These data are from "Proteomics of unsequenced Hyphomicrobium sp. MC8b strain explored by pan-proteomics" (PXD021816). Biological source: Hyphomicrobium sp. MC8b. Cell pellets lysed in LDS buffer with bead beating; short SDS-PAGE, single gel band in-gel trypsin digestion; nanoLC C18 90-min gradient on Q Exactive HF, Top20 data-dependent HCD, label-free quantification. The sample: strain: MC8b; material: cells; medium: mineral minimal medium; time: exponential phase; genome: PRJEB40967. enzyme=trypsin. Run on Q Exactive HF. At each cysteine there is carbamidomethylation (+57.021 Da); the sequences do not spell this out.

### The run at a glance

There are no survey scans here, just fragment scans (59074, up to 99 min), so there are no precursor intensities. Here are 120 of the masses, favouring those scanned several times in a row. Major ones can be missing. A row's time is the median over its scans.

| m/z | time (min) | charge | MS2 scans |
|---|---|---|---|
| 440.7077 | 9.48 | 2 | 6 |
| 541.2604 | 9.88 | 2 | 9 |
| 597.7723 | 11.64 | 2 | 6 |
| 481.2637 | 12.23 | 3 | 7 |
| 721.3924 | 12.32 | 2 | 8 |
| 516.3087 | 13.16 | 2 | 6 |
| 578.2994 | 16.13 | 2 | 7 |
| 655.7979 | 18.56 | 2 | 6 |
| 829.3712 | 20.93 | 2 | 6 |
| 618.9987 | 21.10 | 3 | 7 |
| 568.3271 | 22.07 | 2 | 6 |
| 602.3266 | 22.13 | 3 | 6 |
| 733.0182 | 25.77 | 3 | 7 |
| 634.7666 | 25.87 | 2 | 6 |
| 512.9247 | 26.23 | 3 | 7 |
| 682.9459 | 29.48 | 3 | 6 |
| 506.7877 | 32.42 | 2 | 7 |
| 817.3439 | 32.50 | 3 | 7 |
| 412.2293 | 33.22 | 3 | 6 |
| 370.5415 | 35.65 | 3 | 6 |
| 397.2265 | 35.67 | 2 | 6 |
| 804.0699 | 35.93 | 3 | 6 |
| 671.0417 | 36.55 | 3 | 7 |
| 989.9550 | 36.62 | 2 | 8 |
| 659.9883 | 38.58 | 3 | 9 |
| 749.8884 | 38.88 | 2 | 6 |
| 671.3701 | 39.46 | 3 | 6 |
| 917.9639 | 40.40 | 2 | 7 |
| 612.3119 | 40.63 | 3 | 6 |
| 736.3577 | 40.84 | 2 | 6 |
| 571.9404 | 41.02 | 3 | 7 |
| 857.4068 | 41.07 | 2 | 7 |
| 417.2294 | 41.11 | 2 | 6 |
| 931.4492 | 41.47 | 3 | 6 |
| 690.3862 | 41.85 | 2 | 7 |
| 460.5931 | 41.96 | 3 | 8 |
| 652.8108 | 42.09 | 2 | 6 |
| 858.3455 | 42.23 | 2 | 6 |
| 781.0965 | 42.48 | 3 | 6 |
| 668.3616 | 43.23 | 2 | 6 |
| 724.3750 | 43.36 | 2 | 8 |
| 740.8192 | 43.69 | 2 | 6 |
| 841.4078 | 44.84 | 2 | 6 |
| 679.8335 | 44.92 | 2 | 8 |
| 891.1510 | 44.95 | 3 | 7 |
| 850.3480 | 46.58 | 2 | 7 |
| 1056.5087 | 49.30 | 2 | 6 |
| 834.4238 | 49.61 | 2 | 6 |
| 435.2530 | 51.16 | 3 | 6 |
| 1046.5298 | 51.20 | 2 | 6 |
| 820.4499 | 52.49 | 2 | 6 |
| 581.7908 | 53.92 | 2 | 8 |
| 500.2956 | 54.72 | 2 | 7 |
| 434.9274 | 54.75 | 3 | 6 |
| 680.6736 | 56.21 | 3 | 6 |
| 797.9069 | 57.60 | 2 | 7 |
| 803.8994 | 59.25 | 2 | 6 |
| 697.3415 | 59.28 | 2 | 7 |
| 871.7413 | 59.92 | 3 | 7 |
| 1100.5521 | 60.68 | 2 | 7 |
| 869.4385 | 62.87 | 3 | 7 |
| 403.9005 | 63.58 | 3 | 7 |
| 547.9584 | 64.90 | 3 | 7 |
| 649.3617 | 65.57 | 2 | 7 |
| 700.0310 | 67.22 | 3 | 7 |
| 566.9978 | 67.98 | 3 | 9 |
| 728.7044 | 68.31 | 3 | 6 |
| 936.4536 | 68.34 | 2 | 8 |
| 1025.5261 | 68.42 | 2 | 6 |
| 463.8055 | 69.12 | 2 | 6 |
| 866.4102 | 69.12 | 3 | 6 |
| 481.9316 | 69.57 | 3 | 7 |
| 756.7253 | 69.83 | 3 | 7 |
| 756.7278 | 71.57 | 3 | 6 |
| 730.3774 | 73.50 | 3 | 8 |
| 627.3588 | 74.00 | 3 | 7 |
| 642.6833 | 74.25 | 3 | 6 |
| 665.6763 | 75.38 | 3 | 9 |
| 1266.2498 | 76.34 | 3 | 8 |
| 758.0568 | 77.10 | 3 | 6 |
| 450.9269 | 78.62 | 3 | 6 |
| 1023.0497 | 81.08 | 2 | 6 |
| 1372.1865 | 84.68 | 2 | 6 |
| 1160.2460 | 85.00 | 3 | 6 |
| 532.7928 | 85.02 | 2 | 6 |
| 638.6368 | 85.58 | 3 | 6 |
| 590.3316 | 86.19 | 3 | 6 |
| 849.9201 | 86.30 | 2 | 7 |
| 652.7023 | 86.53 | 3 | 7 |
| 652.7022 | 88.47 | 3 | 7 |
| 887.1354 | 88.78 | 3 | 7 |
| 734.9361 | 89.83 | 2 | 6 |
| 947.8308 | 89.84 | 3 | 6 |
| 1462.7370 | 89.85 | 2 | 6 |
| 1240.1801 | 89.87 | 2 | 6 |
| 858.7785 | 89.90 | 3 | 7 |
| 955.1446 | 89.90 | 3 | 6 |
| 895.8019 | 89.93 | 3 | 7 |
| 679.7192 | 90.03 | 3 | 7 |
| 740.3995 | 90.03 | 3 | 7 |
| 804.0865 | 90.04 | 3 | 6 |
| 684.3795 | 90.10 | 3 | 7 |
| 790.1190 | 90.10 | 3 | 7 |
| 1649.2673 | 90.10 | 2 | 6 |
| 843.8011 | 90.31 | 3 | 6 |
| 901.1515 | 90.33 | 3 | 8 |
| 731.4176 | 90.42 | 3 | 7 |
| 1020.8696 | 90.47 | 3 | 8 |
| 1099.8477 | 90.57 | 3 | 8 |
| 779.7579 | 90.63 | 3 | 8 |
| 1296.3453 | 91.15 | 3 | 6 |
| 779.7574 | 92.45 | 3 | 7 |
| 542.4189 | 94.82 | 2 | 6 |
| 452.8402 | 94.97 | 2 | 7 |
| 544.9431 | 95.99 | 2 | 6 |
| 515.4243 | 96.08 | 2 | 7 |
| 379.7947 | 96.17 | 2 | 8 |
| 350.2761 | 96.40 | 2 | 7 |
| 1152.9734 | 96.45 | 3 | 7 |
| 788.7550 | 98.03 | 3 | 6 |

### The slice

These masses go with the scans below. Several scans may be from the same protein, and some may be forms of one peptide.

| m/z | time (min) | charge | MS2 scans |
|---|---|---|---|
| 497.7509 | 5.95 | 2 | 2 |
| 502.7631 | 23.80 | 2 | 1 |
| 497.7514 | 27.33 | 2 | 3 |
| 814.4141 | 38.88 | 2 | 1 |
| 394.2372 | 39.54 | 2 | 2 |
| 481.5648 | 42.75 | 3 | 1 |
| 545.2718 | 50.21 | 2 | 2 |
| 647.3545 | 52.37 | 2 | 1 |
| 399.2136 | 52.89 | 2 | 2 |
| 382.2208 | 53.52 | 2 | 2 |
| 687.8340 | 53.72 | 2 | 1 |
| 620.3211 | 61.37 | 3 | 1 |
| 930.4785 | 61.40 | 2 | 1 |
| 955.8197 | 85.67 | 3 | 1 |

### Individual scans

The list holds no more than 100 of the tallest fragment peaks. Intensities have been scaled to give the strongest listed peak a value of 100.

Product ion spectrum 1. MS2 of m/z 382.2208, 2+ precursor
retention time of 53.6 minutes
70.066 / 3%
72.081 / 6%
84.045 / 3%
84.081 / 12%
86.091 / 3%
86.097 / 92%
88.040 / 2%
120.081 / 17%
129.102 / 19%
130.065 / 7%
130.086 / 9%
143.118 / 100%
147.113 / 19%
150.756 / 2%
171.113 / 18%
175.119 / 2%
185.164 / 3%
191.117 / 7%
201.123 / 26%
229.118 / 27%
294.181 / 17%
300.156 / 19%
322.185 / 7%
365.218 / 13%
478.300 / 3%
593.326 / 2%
Interpretation: GLDIAFK
Chance of being right: 0.99
Assignments:
ion	m/z
K-NH3 immonium	84.081
L/I immonium	86.097
D immonium	88.040
F immonium	120.081
y1-H2O	129.102
y1-NH3	130.086
a2	143.118
y1	147.113
b2	171.113
LD-CO internal	201.123
LD internal	229.118
y2	294.181
DIA internal	300.156
y3	365.218
y4	478.300
y5	593.326

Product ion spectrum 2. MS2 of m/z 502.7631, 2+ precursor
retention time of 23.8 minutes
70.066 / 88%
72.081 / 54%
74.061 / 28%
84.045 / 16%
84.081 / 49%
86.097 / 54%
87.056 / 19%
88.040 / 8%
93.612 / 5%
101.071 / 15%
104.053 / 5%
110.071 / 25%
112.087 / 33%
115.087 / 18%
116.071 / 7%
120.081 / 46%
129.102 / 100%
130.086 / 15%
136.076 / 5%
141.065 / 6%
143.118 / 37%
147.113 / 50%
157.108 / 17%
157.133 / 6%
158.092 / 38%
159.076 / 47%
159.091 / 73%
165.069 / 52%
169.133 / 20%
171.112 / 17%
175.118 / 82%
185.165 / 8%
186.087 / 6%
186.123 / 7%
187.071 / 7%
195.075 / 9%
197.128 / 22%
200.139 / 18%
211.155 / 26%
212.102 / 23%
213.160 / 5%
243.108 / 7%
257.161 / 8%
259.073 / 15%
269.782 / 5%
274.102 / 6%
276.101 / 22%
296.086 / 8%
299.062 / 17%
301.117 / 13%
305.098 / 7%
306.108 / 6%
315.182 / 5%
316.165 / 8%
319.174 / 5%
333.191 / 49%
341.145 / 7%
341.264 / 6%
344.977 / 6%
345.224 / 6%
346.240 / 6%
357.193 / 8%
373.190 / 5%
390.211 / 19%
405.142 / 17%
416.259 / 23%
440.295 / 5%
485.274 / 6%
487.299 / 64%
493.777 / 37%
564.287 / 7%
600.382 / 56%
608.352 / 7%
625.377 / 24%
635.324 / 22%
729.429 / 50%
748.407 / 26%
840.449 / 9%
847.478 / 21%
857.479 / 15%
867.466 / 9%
Interpretation: M(+15.99)QEIAAAVR
Chance of being right: 0.99
Assignments:
ion	m/z
V immonium	72.081
E-H2O immonium	84.045
L/I immonium	86.097
Q immonium	101.071
M immonium	104.053
R-NH3 immonium	112.087
y1-H2O	157.108
y1-NH3	158.092
y1	175.118
b2-CH4SO	212.102
y2-NH3	257.161
b2-NH3	259.073
b2	276.101
b3-CH4SO	341.145
y3	345.224
b3	405.142
y4	416.259
y5	487.299
y6	600.382
y7	729.429
y8-NH3	840.449
y8	857.479
Likely interfering peptide: RVIAANFGR, 2+, precursor 502.29. Ions: b4 440.295, y5 564.287, b6 625.377, y6 635.324, y7 748.407, y8 847.478

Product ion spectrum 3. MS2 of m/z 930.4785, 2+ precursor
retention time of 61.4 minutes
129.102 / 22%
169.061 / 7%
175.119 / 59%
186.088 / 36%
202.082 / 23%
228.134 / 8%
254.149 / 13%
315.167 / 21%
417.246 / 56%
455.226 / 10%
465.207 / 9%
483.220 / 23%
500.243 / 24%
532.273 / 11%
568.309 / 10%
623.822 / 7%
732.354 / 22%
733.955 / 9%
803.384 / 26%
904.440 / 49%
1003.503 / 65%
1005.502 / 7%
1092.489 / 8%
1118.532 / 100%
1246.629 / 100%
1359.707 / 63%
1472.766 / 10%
Interpretation: GQSNLLKDVTAAEDLER via the M+1 peak
Chance of being right: 0.99
Assignments:
ion	m/z
b2-NH3	169.061
y1	175.119
b2	186.088
SN internal	202.082
NL internal	228.134
SNL internal	315.167
y3	417.246
b5-NH3	483.220
b5	500.243
y4	532.273
y11++	623.822
y6	732.354
y7	803.384
y8	904.440
y9	1003.503
y10	1118.532
y11	1246.629
y12	1359.707

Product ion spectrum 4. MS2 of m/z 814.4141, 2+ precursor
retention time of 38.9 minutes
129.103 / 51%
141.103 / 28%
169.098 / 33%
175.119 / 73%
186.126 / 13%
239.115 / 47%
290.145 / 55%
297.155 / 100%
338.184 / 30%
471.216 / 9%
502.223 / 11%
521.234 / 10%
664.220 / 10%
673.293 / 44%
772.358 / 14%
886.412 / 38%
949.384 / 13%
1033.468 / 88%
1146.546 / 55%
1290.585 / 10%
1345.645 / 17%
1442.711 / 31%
Interpretation: GKPAQIFNVGNPDDR
Chance of being right: 0.99
Assignments:
ion	m/z
b2-NH3	169.098
y1	175.119
b2	186.126
y2	290.145
PAQ internal	297.155
y4	502.223
y6	673.293
y7	772.358
y8	886.412
y9	1033.468
y10	1146.546
y12	1345.645
y13	1442.711

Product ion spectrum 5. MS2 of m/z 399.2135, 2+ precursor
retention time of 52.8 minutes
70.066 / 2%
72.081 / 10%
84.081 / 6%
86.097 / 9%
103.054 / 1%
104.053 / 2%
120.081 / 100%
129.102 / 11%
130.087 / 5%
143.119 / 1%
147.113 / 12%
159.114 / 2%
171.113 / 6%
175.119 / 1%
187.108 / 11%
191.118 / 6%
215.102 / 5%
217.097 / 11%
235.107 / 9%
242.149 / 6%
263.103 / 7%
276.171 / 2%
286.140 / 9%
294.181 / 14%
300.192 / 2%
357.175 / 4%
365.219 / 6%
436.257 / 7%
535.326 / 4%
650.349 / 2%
Interpretation: FDVAAFK
Chance of being right: 0.99
Assignments:
ion	m/z
V immonium	72.081
K-NH3 immonium	84.081
F immonium	120.081
y1-H2O	129.102
y1-NH3	130.087
VA-CO internal	143.119
y1	147.113
VA internal	171.113
DV-CO internal	187.108
DV internal	215.102
a2	235.107
VAA internal	242.149
b2	263.103
y2-H2O	276.171
DVA internal	286.140
y2	294.181
DVAA internal	357.175
y3	365.219
y4	436.257
y5	535.326
y6	650.349

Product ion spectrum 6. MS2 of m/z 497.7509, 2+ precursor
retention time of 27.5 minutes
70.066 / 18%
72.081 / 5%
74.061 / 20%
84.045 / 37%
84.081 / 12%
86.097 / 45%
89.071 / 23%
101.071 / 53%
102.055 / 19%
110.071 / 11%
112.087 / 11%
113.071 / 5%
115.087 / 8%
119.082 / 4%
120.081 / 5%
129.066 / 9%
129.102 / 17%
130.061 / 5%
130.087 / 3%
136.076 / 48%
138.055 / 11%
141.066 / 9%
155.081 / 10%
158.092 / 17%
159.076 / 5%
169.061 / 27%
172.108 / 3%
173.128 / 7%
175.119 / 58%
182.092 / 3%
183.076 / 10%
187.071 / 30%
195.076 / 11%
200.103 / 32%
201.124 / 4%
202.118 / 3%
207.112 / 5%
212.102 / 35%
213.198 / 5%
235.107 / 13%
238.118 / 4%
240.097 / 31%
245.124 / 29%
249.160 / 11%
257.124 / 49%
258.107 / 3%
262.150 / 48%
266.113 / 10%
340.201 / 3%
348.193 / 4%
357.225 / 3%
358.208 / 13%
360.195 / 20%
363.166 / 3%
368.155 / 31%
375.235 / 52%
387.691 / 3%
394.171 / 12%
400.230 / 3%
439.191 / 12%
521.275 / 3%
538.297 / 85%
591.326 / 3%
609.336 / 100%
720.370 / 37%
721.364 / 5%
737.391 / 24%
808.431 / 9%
Interpretation: EGAQAYLSR
Chance of being right: 0.99
Assignments:
ion	m/z
E-H2O immonium	84.045
L/I immonium	86.097
Q immonium	101.071
a1	102.055
R-NH3 immonium	112.087
GA internal	129.066
Y immonium	136.076
y1-NH3	158.092
a2	159.076
b2-H2O	169.061
AQ-CO internal	172.108
LS-CO internal	173.128
y1	175.119
b2	187.071
AQ internal	200.103
LS internal	201.124
AY-CO internal	207.112
AY internal	235.107
b3-H2O	240.097
y2-NH3	245.124
GAQ internal	257.124
b3	258.107
y2	262.150
AYL internal	348.193
y3-H2O	357.225
y3-NH3	358.208
y6-H2O++	360.195
QAY internal	363.166
b4-H2O	368.155
y3	375.235
b5-H2O	439.191
y4-NH3	521.275
y4	538.297
y5-H2O	591.326
y5	609.336
y6-NH3	720.370
y6	737.391
y7	808.431

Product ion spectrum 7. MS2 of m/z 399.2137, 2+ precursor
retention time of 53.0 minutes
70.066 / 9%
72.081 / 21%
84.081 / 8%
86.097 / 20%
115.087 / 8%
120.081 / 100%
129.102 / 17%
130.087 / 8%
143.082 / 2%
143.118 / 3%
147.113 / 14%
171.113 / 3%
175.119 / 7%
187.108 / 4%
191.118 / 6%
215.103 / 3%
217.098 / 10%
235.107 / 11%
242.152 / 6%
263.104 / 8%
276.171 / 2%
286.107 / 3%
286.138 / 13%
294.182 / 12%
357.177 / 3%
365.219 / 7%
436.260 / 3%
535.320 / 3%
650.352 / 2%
Same precursor as scan 5 and at about the same time. Shared peaks include that scan's b2, y1, y2, y3, y4, y5 and y6.
Interpretation: FDVAAFK
Chance of being right: 0.99
Assignments:
ion	m/z
V immonium	72.081
K-NH3 immonium	84.081
AA-CO internal	115.087
F immonium	120.081
y1-H2O	129.102
y1-NH3	130.087
AA internal	143.082
VA-CO internal	143.118
y1	147.113
VA internal	171.113
DV-CO internal	187.108
DV internal	215.103
a2	235.107
VAA internal	242.152
b2	263.104
y2-H2O	276.171
DVA internal	286.138
y2	294.182
DVAA internal	357.177
y3	365.219
y4	436.260
y5	535.320
y6	650.352

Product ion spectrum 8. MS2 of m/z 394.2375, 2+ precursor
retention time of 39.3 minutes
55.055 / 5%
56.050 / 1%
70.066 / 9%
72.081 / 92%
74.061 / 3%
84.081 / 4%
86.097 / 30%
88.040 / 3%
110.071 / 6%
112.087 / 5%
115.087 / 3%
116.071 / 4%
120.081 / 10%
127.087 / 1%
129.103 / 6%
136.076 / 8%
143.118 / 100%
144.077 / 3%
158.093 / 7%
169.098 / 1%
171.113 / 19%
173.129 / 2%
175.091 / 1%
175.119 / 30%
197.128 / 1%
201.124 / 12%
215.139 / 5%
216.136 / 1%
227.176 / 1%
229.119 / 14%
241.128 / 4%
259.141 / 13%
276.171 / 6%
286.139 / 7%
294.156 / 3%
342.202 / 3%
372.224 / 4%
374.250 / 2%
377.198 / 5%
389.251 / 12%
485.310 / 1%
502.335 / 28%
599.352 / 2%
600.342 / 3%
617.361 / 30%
Interpretation: AVDLLTR
Chance of being right: 0.98
Assignments:
ion	m/z
V immonium	72.081
T immonium	74.061
L/I immonium	86.097
D immonium	88.040
R-NH3 immonium	112.087
a2	143.118
y1-NH3	158.093
b2	171.113
y1	175.119
LT-H2O internal	197.128
DL-CO internal	201.124
LT internal	215.139
LL internal	227.176
DL internal	229.119
y2-NH3	259.141
b3	286.139
DLL internal	342.202
y3-NH3	372.224
y3	389.251
y4-NH3	485.310
y4	502.335
y5-H2O	599.352
y5	617.361

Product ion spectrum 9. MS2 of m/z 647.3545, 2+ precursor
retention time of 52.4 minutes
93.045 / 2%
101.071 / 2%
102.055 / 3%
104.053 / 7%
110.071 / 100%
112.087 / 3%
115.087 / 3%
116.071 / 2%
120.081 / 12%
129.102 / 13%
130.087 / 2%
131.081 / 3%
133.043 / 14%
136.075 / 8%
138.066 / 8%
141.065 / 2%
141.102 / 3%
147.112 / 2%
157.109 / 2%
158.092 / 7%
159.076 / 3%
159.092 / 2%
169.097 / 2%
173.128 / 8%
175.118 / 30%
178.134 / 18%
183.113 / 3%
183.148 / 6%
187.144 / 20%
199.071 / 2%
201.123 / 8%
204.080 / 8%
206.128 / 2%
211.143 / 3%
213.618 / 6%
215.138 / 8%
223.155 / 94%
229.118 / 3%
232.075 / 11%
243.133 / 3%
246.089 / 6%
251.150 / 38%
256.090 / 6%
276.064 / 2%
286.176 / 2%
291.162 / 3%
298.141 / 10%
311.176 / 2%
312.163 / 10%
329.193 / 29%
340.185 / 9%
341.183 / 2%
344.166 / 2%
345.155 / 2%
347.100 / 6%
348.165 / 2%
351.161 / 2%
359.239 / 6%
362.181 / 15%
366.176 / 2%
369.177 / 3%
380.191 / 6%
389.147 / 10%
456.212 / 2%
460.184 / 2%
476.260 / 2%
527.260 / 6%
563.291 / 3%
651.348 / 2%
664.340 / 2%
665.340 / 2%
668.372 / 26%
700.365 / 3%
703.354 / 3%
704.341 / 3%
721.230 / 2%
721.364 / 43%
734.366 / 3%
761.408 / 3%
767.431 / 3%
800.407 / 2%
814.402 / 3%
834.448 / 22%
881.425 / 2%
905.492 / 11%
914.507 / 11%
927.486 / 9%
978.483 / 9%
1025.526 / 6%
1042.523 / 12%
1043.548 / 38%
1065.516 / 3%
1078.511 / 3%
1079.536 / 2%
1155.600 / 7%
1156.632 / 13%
Interpretation: HIEFVPLEPGR
Chance of being right: 0.99
Assignments:
ion	m/z
E immonium	102.055
H immonium	110.071
R-NH3 immonium	112.087
F immonium	120.081
y1-H2O	157.109
y1-NH3	158.092
y1	175.118
PL-CO internal	183.148
PL internal	211.143
IE-CO internal	215.138
a2	223.155
IE internal	243.133
b2	251.150
y3-NH3	312.163
y3	329.193
PLE internal	340.185
b3-H2O	362.181
b3	380.191
b4	527.260
y6-NH3	651.348
y6	668.372
y8	914.507
y9	1043.548
y10	1156.632

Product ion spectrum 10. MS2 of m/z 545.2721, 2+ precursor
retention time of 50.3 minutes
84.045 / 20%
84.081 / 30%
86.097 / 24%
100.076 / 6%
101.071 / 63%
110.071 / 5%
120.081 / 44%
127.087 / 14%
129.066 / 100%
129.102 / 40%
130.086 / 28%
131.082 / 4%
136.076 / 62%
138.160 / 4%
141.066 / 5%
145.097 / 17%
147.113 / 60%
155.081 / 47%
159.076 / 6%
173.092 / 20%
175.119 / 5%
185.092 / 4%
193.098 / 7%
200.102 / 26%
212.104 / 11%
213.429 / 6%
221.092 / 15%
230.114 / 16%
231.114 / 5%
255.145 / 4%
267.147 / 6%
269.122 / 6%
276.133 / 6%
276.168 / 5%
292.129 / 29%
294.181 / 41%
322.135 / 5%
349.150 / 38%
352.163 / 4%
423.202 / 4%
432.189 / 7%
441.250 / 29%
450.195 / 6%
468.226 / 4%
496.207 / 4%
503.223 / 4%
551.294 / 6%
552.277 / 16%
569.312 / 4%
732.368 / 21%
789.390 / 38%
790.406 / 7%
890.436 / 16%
Interpretation: AGATGYQFFK
Chance of being right: 0.99
Assignments:
ion	m/z
Q-NH3 immonium	84.045
K-NH3 immonium	84.081
a2	101.071
F immonium	120.081
b2	129.066
y1-H2O	129.102
y1-NH3	130.086
TG-CO internal	131.082
Y immonium	136.076
TG-H2O internal	141.066
AT-CO internal	145.097
y1	147.113
AT-H2O internal	155.081
TG internal	159.076
AT internal	173.092
GY-CO internal	193.098
b3	200.102
GAT-H2O internal	212.104
GY internal	221.092
GAT internal	230.114
QF internal	276.133
y2-H2O	276.168
YQ internal	292.129
y2	294.181
GYQ internal	349.150
QFF internal	423.202
y3	441.250
TGYQ internal	450.195
b6-H2O	503.223
y4-H2O	551.294
y4-NH3	552.277
y4	569.312
y5	732.368
y6	789.390
y7	890.436

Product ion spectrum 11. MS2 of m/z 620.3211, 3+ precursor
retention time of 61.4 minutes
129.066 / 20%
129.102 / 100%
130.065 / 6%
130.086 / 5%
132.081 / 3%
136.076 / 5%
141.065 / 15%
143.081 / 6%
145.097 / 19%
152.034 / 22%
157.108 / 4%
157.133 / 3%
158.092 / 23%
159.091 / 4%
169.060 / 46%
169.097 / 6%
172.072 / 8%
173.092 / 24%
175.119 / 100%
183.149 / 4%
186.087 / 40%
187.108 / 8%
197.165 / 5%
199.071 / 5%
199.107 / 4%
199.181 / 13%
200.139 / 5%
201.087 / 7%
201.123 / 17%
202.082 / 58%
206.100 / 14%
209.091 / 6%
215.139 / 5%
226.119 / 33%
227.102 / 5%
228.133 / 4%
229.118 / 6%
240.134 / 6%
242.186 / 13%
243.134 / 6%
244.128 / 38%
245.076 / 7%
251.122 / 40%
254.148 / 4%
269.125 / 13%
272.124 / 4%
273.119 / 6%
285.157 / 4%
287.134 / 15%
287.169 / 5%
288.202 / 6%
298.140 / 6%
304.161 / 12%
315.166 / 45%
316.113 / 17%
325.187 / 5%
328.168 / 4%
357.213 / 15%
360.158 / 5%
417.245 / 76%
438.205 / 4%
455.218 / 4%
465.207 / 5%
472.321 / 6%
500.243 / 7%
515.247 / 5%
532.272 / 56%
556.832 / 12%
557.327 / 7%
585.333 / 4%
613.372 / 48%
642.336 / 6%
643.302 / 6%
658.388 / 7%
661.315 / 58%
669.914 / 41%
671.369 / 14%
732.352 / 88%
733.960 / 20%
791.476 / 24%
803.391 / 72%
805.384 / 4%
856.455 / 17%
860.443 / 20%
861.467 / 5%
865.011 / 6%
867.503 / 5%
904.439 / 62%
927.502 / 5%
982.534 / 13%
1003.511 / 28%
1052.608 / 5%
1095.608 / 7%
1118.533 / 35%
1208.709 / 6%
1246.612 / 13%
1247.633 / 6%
Interpretation: GQSNLLKDVTAAEDLER
Chance of being right: 0.99
Assignments:
ion	m/z
AA internal	143.081
TA-CO internal	145.097
y1-H2O	157.108
a2	158.092
b2-NH3	169.060
TA internal	173.092
y1	175.119
b2	186.087
NL-CO internal	200.139
AE internal	201.087
VT internal	201.123
SN internal	202.082
LE-CO internal	215.139
NL internal	228.133
DL internal	229.118
LK internal	242.186
LE internal	243.134
KD internal	244.128
ED internal	245.076
AAE internal	272.124
b3	273.119
y2-NH3	287.134
y2	304.161
SNL internal	315.166
AED internal	316.113
LKD internal	357.213
y3	417.245
b5	500.243
y4-NH3	515.247
y4	532.272
y5-H2O	643.302
y5	661.315
y6	732.352
y7	803.391
b8	856.455
y8	904.439
y9	1003.511
y10	1118.533

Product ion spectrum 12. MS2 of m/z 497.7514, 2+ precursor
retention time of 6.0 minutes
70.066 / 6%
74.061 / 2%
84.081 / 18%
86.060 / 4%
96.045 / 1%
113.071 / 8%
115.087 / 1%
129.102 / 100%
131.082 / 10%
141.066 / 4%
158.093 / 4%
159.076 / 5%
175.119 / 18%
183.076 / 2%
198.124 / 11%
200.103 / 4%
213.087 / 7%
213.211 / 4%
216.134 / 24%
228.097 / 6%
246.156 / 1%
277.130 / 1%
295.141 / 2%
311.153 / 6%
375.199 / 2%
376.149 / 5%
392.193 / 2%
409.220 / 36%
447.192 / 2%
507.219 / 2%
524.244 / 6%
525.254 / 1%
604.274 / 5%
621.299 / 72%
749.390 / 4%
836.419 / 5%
Interpretation: GTSKPDYAR
Chance of being right: 0.99
Assignments:
ion	m/z
P immonium	70.066
T immonium	74.061
K-NH3 immonium	84.081
a2	131.082
b2-H2O	141.066
y1-NH3	158.093
b2	159.076
y1	175.119
SK-H2O internal	198.124
PD internal	213.087
SK internal	216.134
b3-H2O	228.097
y2	246.156
y5++	311.153
y6++	375.199
PDY internal	376.149
y3-NH3	392.193
y3	409.220
y4-NH3	507.219
y4	524.244
y5-NH3	604.274
y5	621.299
y6	749.390
y7	836.419

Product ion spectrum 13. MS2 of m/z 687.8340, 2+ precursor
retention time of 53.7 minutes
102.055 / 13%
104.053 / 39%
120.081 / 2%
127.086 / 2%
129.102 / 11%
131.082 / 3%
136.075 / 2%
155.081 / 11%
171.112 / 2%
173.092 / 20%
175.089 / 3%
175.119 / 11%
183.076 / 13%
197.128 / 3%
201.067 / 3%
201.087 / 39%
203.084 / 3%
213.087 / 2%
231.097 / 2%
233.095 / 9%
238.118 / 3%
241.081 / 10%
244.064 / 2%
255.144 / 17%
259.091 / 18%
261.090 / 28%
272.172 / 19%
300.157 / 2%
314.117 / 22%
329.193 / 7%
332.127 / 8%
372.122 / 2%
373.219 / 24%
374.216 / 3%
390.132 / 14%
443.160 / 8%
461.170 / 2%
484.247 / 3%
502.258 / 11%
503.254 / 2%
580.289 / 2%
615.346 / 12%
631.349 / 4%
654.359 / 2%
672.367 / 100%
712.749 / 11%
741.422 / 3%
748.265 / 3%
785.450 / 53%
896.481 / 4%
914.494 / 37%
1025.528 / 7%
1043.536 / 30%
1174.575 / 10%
Interpretation: EMAEFEHVARR
Chance of being right: 0.65
Alternatives: another sequence or form (0.35)
Assignments:
ion	m/z
a1	102.055
M immonium	104.053
F immonium	120.081
y1	175.119
a2	233.095
b2	261.090
b3-H2O	314.117
b3	332.127
b4-H2O	443.160
b4	461.170
y7-H2O	896.481
y7	914.494
y8-H2O	1025.528
y8	1043.536

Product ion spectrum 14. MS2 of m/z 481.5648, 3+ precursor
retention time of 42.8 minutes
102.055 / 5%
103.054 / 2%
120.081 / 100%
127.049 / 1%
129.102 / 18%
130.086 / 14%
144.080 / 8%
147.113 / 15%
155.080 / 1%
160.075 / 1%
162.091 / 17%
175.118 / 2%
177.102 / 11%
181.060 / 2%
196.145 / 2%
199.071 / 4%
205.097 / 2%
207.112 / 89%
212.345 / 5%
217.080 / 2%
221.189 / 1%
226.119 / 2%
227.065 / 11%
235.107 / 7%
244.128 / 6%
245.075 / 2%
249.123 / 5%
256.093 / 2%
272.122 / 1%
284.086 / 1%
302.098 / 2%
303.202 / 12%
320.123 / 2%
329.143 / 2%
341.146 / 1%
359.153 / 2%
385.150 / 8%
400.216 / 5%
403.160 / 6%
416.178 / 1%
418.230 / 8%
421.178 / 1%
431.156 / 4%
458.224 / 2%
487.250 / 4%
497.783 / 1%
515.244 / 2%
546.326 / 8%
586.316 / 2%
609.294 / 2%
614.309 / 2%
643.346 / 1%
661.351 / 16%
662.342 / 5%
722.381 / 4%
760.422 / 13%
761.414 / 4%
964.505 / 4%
Interpretation: SFEDGFVDKDGVK
Chance of being right: 0.99
Assignments:
ion	m/z
E immonium	102.055
F immonium	120.081
y1-H2O	129.102
y1-NH3	130.086
y1	147.113
GF-CO internal	177.102
GF internal	205.097
a2	207.112
ED-CO internal	217.080
ED-H2O internal	227.065
b2	235.107
DK internal	244.128
ED internal	245.075
DGV internal	272.122
EDG-H2O internal	284.086
EDG internal	302.098
y3	303.202
DGF internal	320.123
DKD internal	359.153
y4-H2O	400.216
DKDG internal	416.178
y4	418.230
VDKD internal	458.224
y5	546.326
y6-H2O	643.346
y6	661.351
y7	760.422
y9	964.505

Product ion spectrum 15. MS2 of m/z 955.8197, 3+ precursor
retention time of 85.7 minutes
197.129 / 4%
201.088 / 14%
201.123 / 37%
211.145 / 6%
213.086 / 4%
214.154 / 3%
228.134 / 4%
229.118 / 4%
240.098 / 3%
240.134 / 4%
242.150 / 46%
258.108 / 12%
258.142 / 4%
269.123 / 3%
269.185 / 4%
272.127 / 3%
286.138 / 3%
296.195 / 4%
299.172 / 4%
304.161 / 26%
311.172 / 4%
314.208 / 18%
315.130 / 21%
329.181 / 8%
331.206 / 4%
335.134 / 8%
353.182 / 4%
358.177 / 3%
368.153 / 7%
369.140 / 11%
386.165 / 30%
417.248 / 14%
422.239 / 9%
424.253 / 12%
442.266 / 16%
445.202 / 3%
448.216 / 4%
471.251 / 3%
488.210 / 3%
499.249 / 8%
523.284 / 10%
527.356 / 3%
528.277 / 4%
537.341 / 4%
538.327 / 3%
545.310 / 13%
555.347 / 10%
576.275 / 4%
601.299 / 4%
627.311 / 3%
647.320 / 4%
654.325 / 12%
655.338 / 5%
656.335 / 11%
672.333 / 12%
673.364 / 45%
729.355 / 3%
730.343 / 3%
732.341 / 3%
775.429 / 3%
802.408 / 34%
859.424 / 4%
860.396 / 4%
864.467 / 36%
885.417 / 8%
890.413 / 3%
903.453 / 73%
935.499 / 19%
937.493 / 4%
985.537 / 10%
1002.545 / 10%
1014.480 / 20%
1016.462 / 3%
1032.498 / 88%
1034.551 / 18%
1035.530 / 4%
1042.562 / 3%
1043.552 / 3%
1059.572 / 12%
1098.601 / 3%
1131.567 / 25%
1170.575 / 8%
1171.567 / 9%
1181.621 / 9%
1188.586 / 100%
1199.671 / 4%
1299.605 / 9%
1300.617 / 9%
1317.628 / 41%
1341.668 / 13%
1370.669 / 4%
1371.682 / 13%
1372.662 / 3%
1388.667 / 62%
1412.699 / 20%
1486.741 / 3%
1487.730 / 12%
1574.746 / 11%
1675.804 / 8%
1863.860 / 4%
Interpretation: no reliable match

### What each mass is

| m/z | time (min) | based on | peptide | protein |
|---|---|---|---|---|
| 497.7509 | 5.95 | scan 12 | GTSKPDYAR | hppA |
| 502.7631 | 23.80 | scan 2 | M(+15.99)QEIAAAVR | hppA |
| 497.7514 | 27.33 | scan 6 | EGAQAYLSR | a variant or close relative of hppA |
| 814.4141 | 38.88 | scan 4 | GKPAQIFNVGNPDDR | ABC transporter, substrate binding protein, PQQ-dependent alcohol dehydrogenase system (A0A1I7NW38) |
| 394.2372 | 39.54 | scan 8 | AVDLLTR | hppA |
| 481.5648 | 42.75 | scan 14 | SFEDGFVDKDGVK | hppA |
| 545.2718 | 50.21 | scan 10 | AGATGYQFFK | a variant or close relative of hppA |
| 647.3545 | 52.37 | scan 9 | HIEFVPLEPGR | hrcA |
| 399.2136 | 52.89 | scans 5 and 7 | FDVAAFK | ABC transporter, substrate binding protein, PQQ-dependent alcohol dehydrogenase system (A0A1I7NW38) |
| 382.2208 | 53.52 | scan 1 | GLDIAFK | hppA |
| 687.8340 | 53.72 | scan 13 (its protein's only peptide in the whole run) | EMAEFEHVARR (uncertain) | Cellulose biosynthesis protein BcsQ (A0A1I7MVV1), if the peptide is right (rests on one peptide) |
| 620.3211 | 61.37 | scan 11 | GQSNLLKDVTAAEDLER | hrcA |
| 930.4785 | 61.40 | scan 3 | GQSNLLKDVTAAEDLER via the M+1 peak | hrcA |
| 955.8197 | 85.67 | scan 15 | unlabelled | - |

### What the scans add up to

- Scans 1, 2, 6, 8, 10, 12 and 14: 7 peptides of K(+)-insensitive pyrophosphate-energized proton pump (hppA, A0A1I7NEA1, Hyphomicrobium facile) or of its close relatives.
- Scans 3, 9 and 11: 2 peptides of Heat-inducible transcription repressor HrcA (hrcA, N0BC42, Hyphomicrobium denitrificans). These scans cover residues 154-164 and 255-271 of its 361 residues.
- Scans 4, 5 and 7: 2 peptides of ABC transporter, substrate binding protein, PQQ-dependent alcohol dehydrogenase system (SAMN04488557_3893, A0A1I7NW38, Hyphomicrobium facile). These scans cover residues 129-143 and 342-348 of its 406 residues.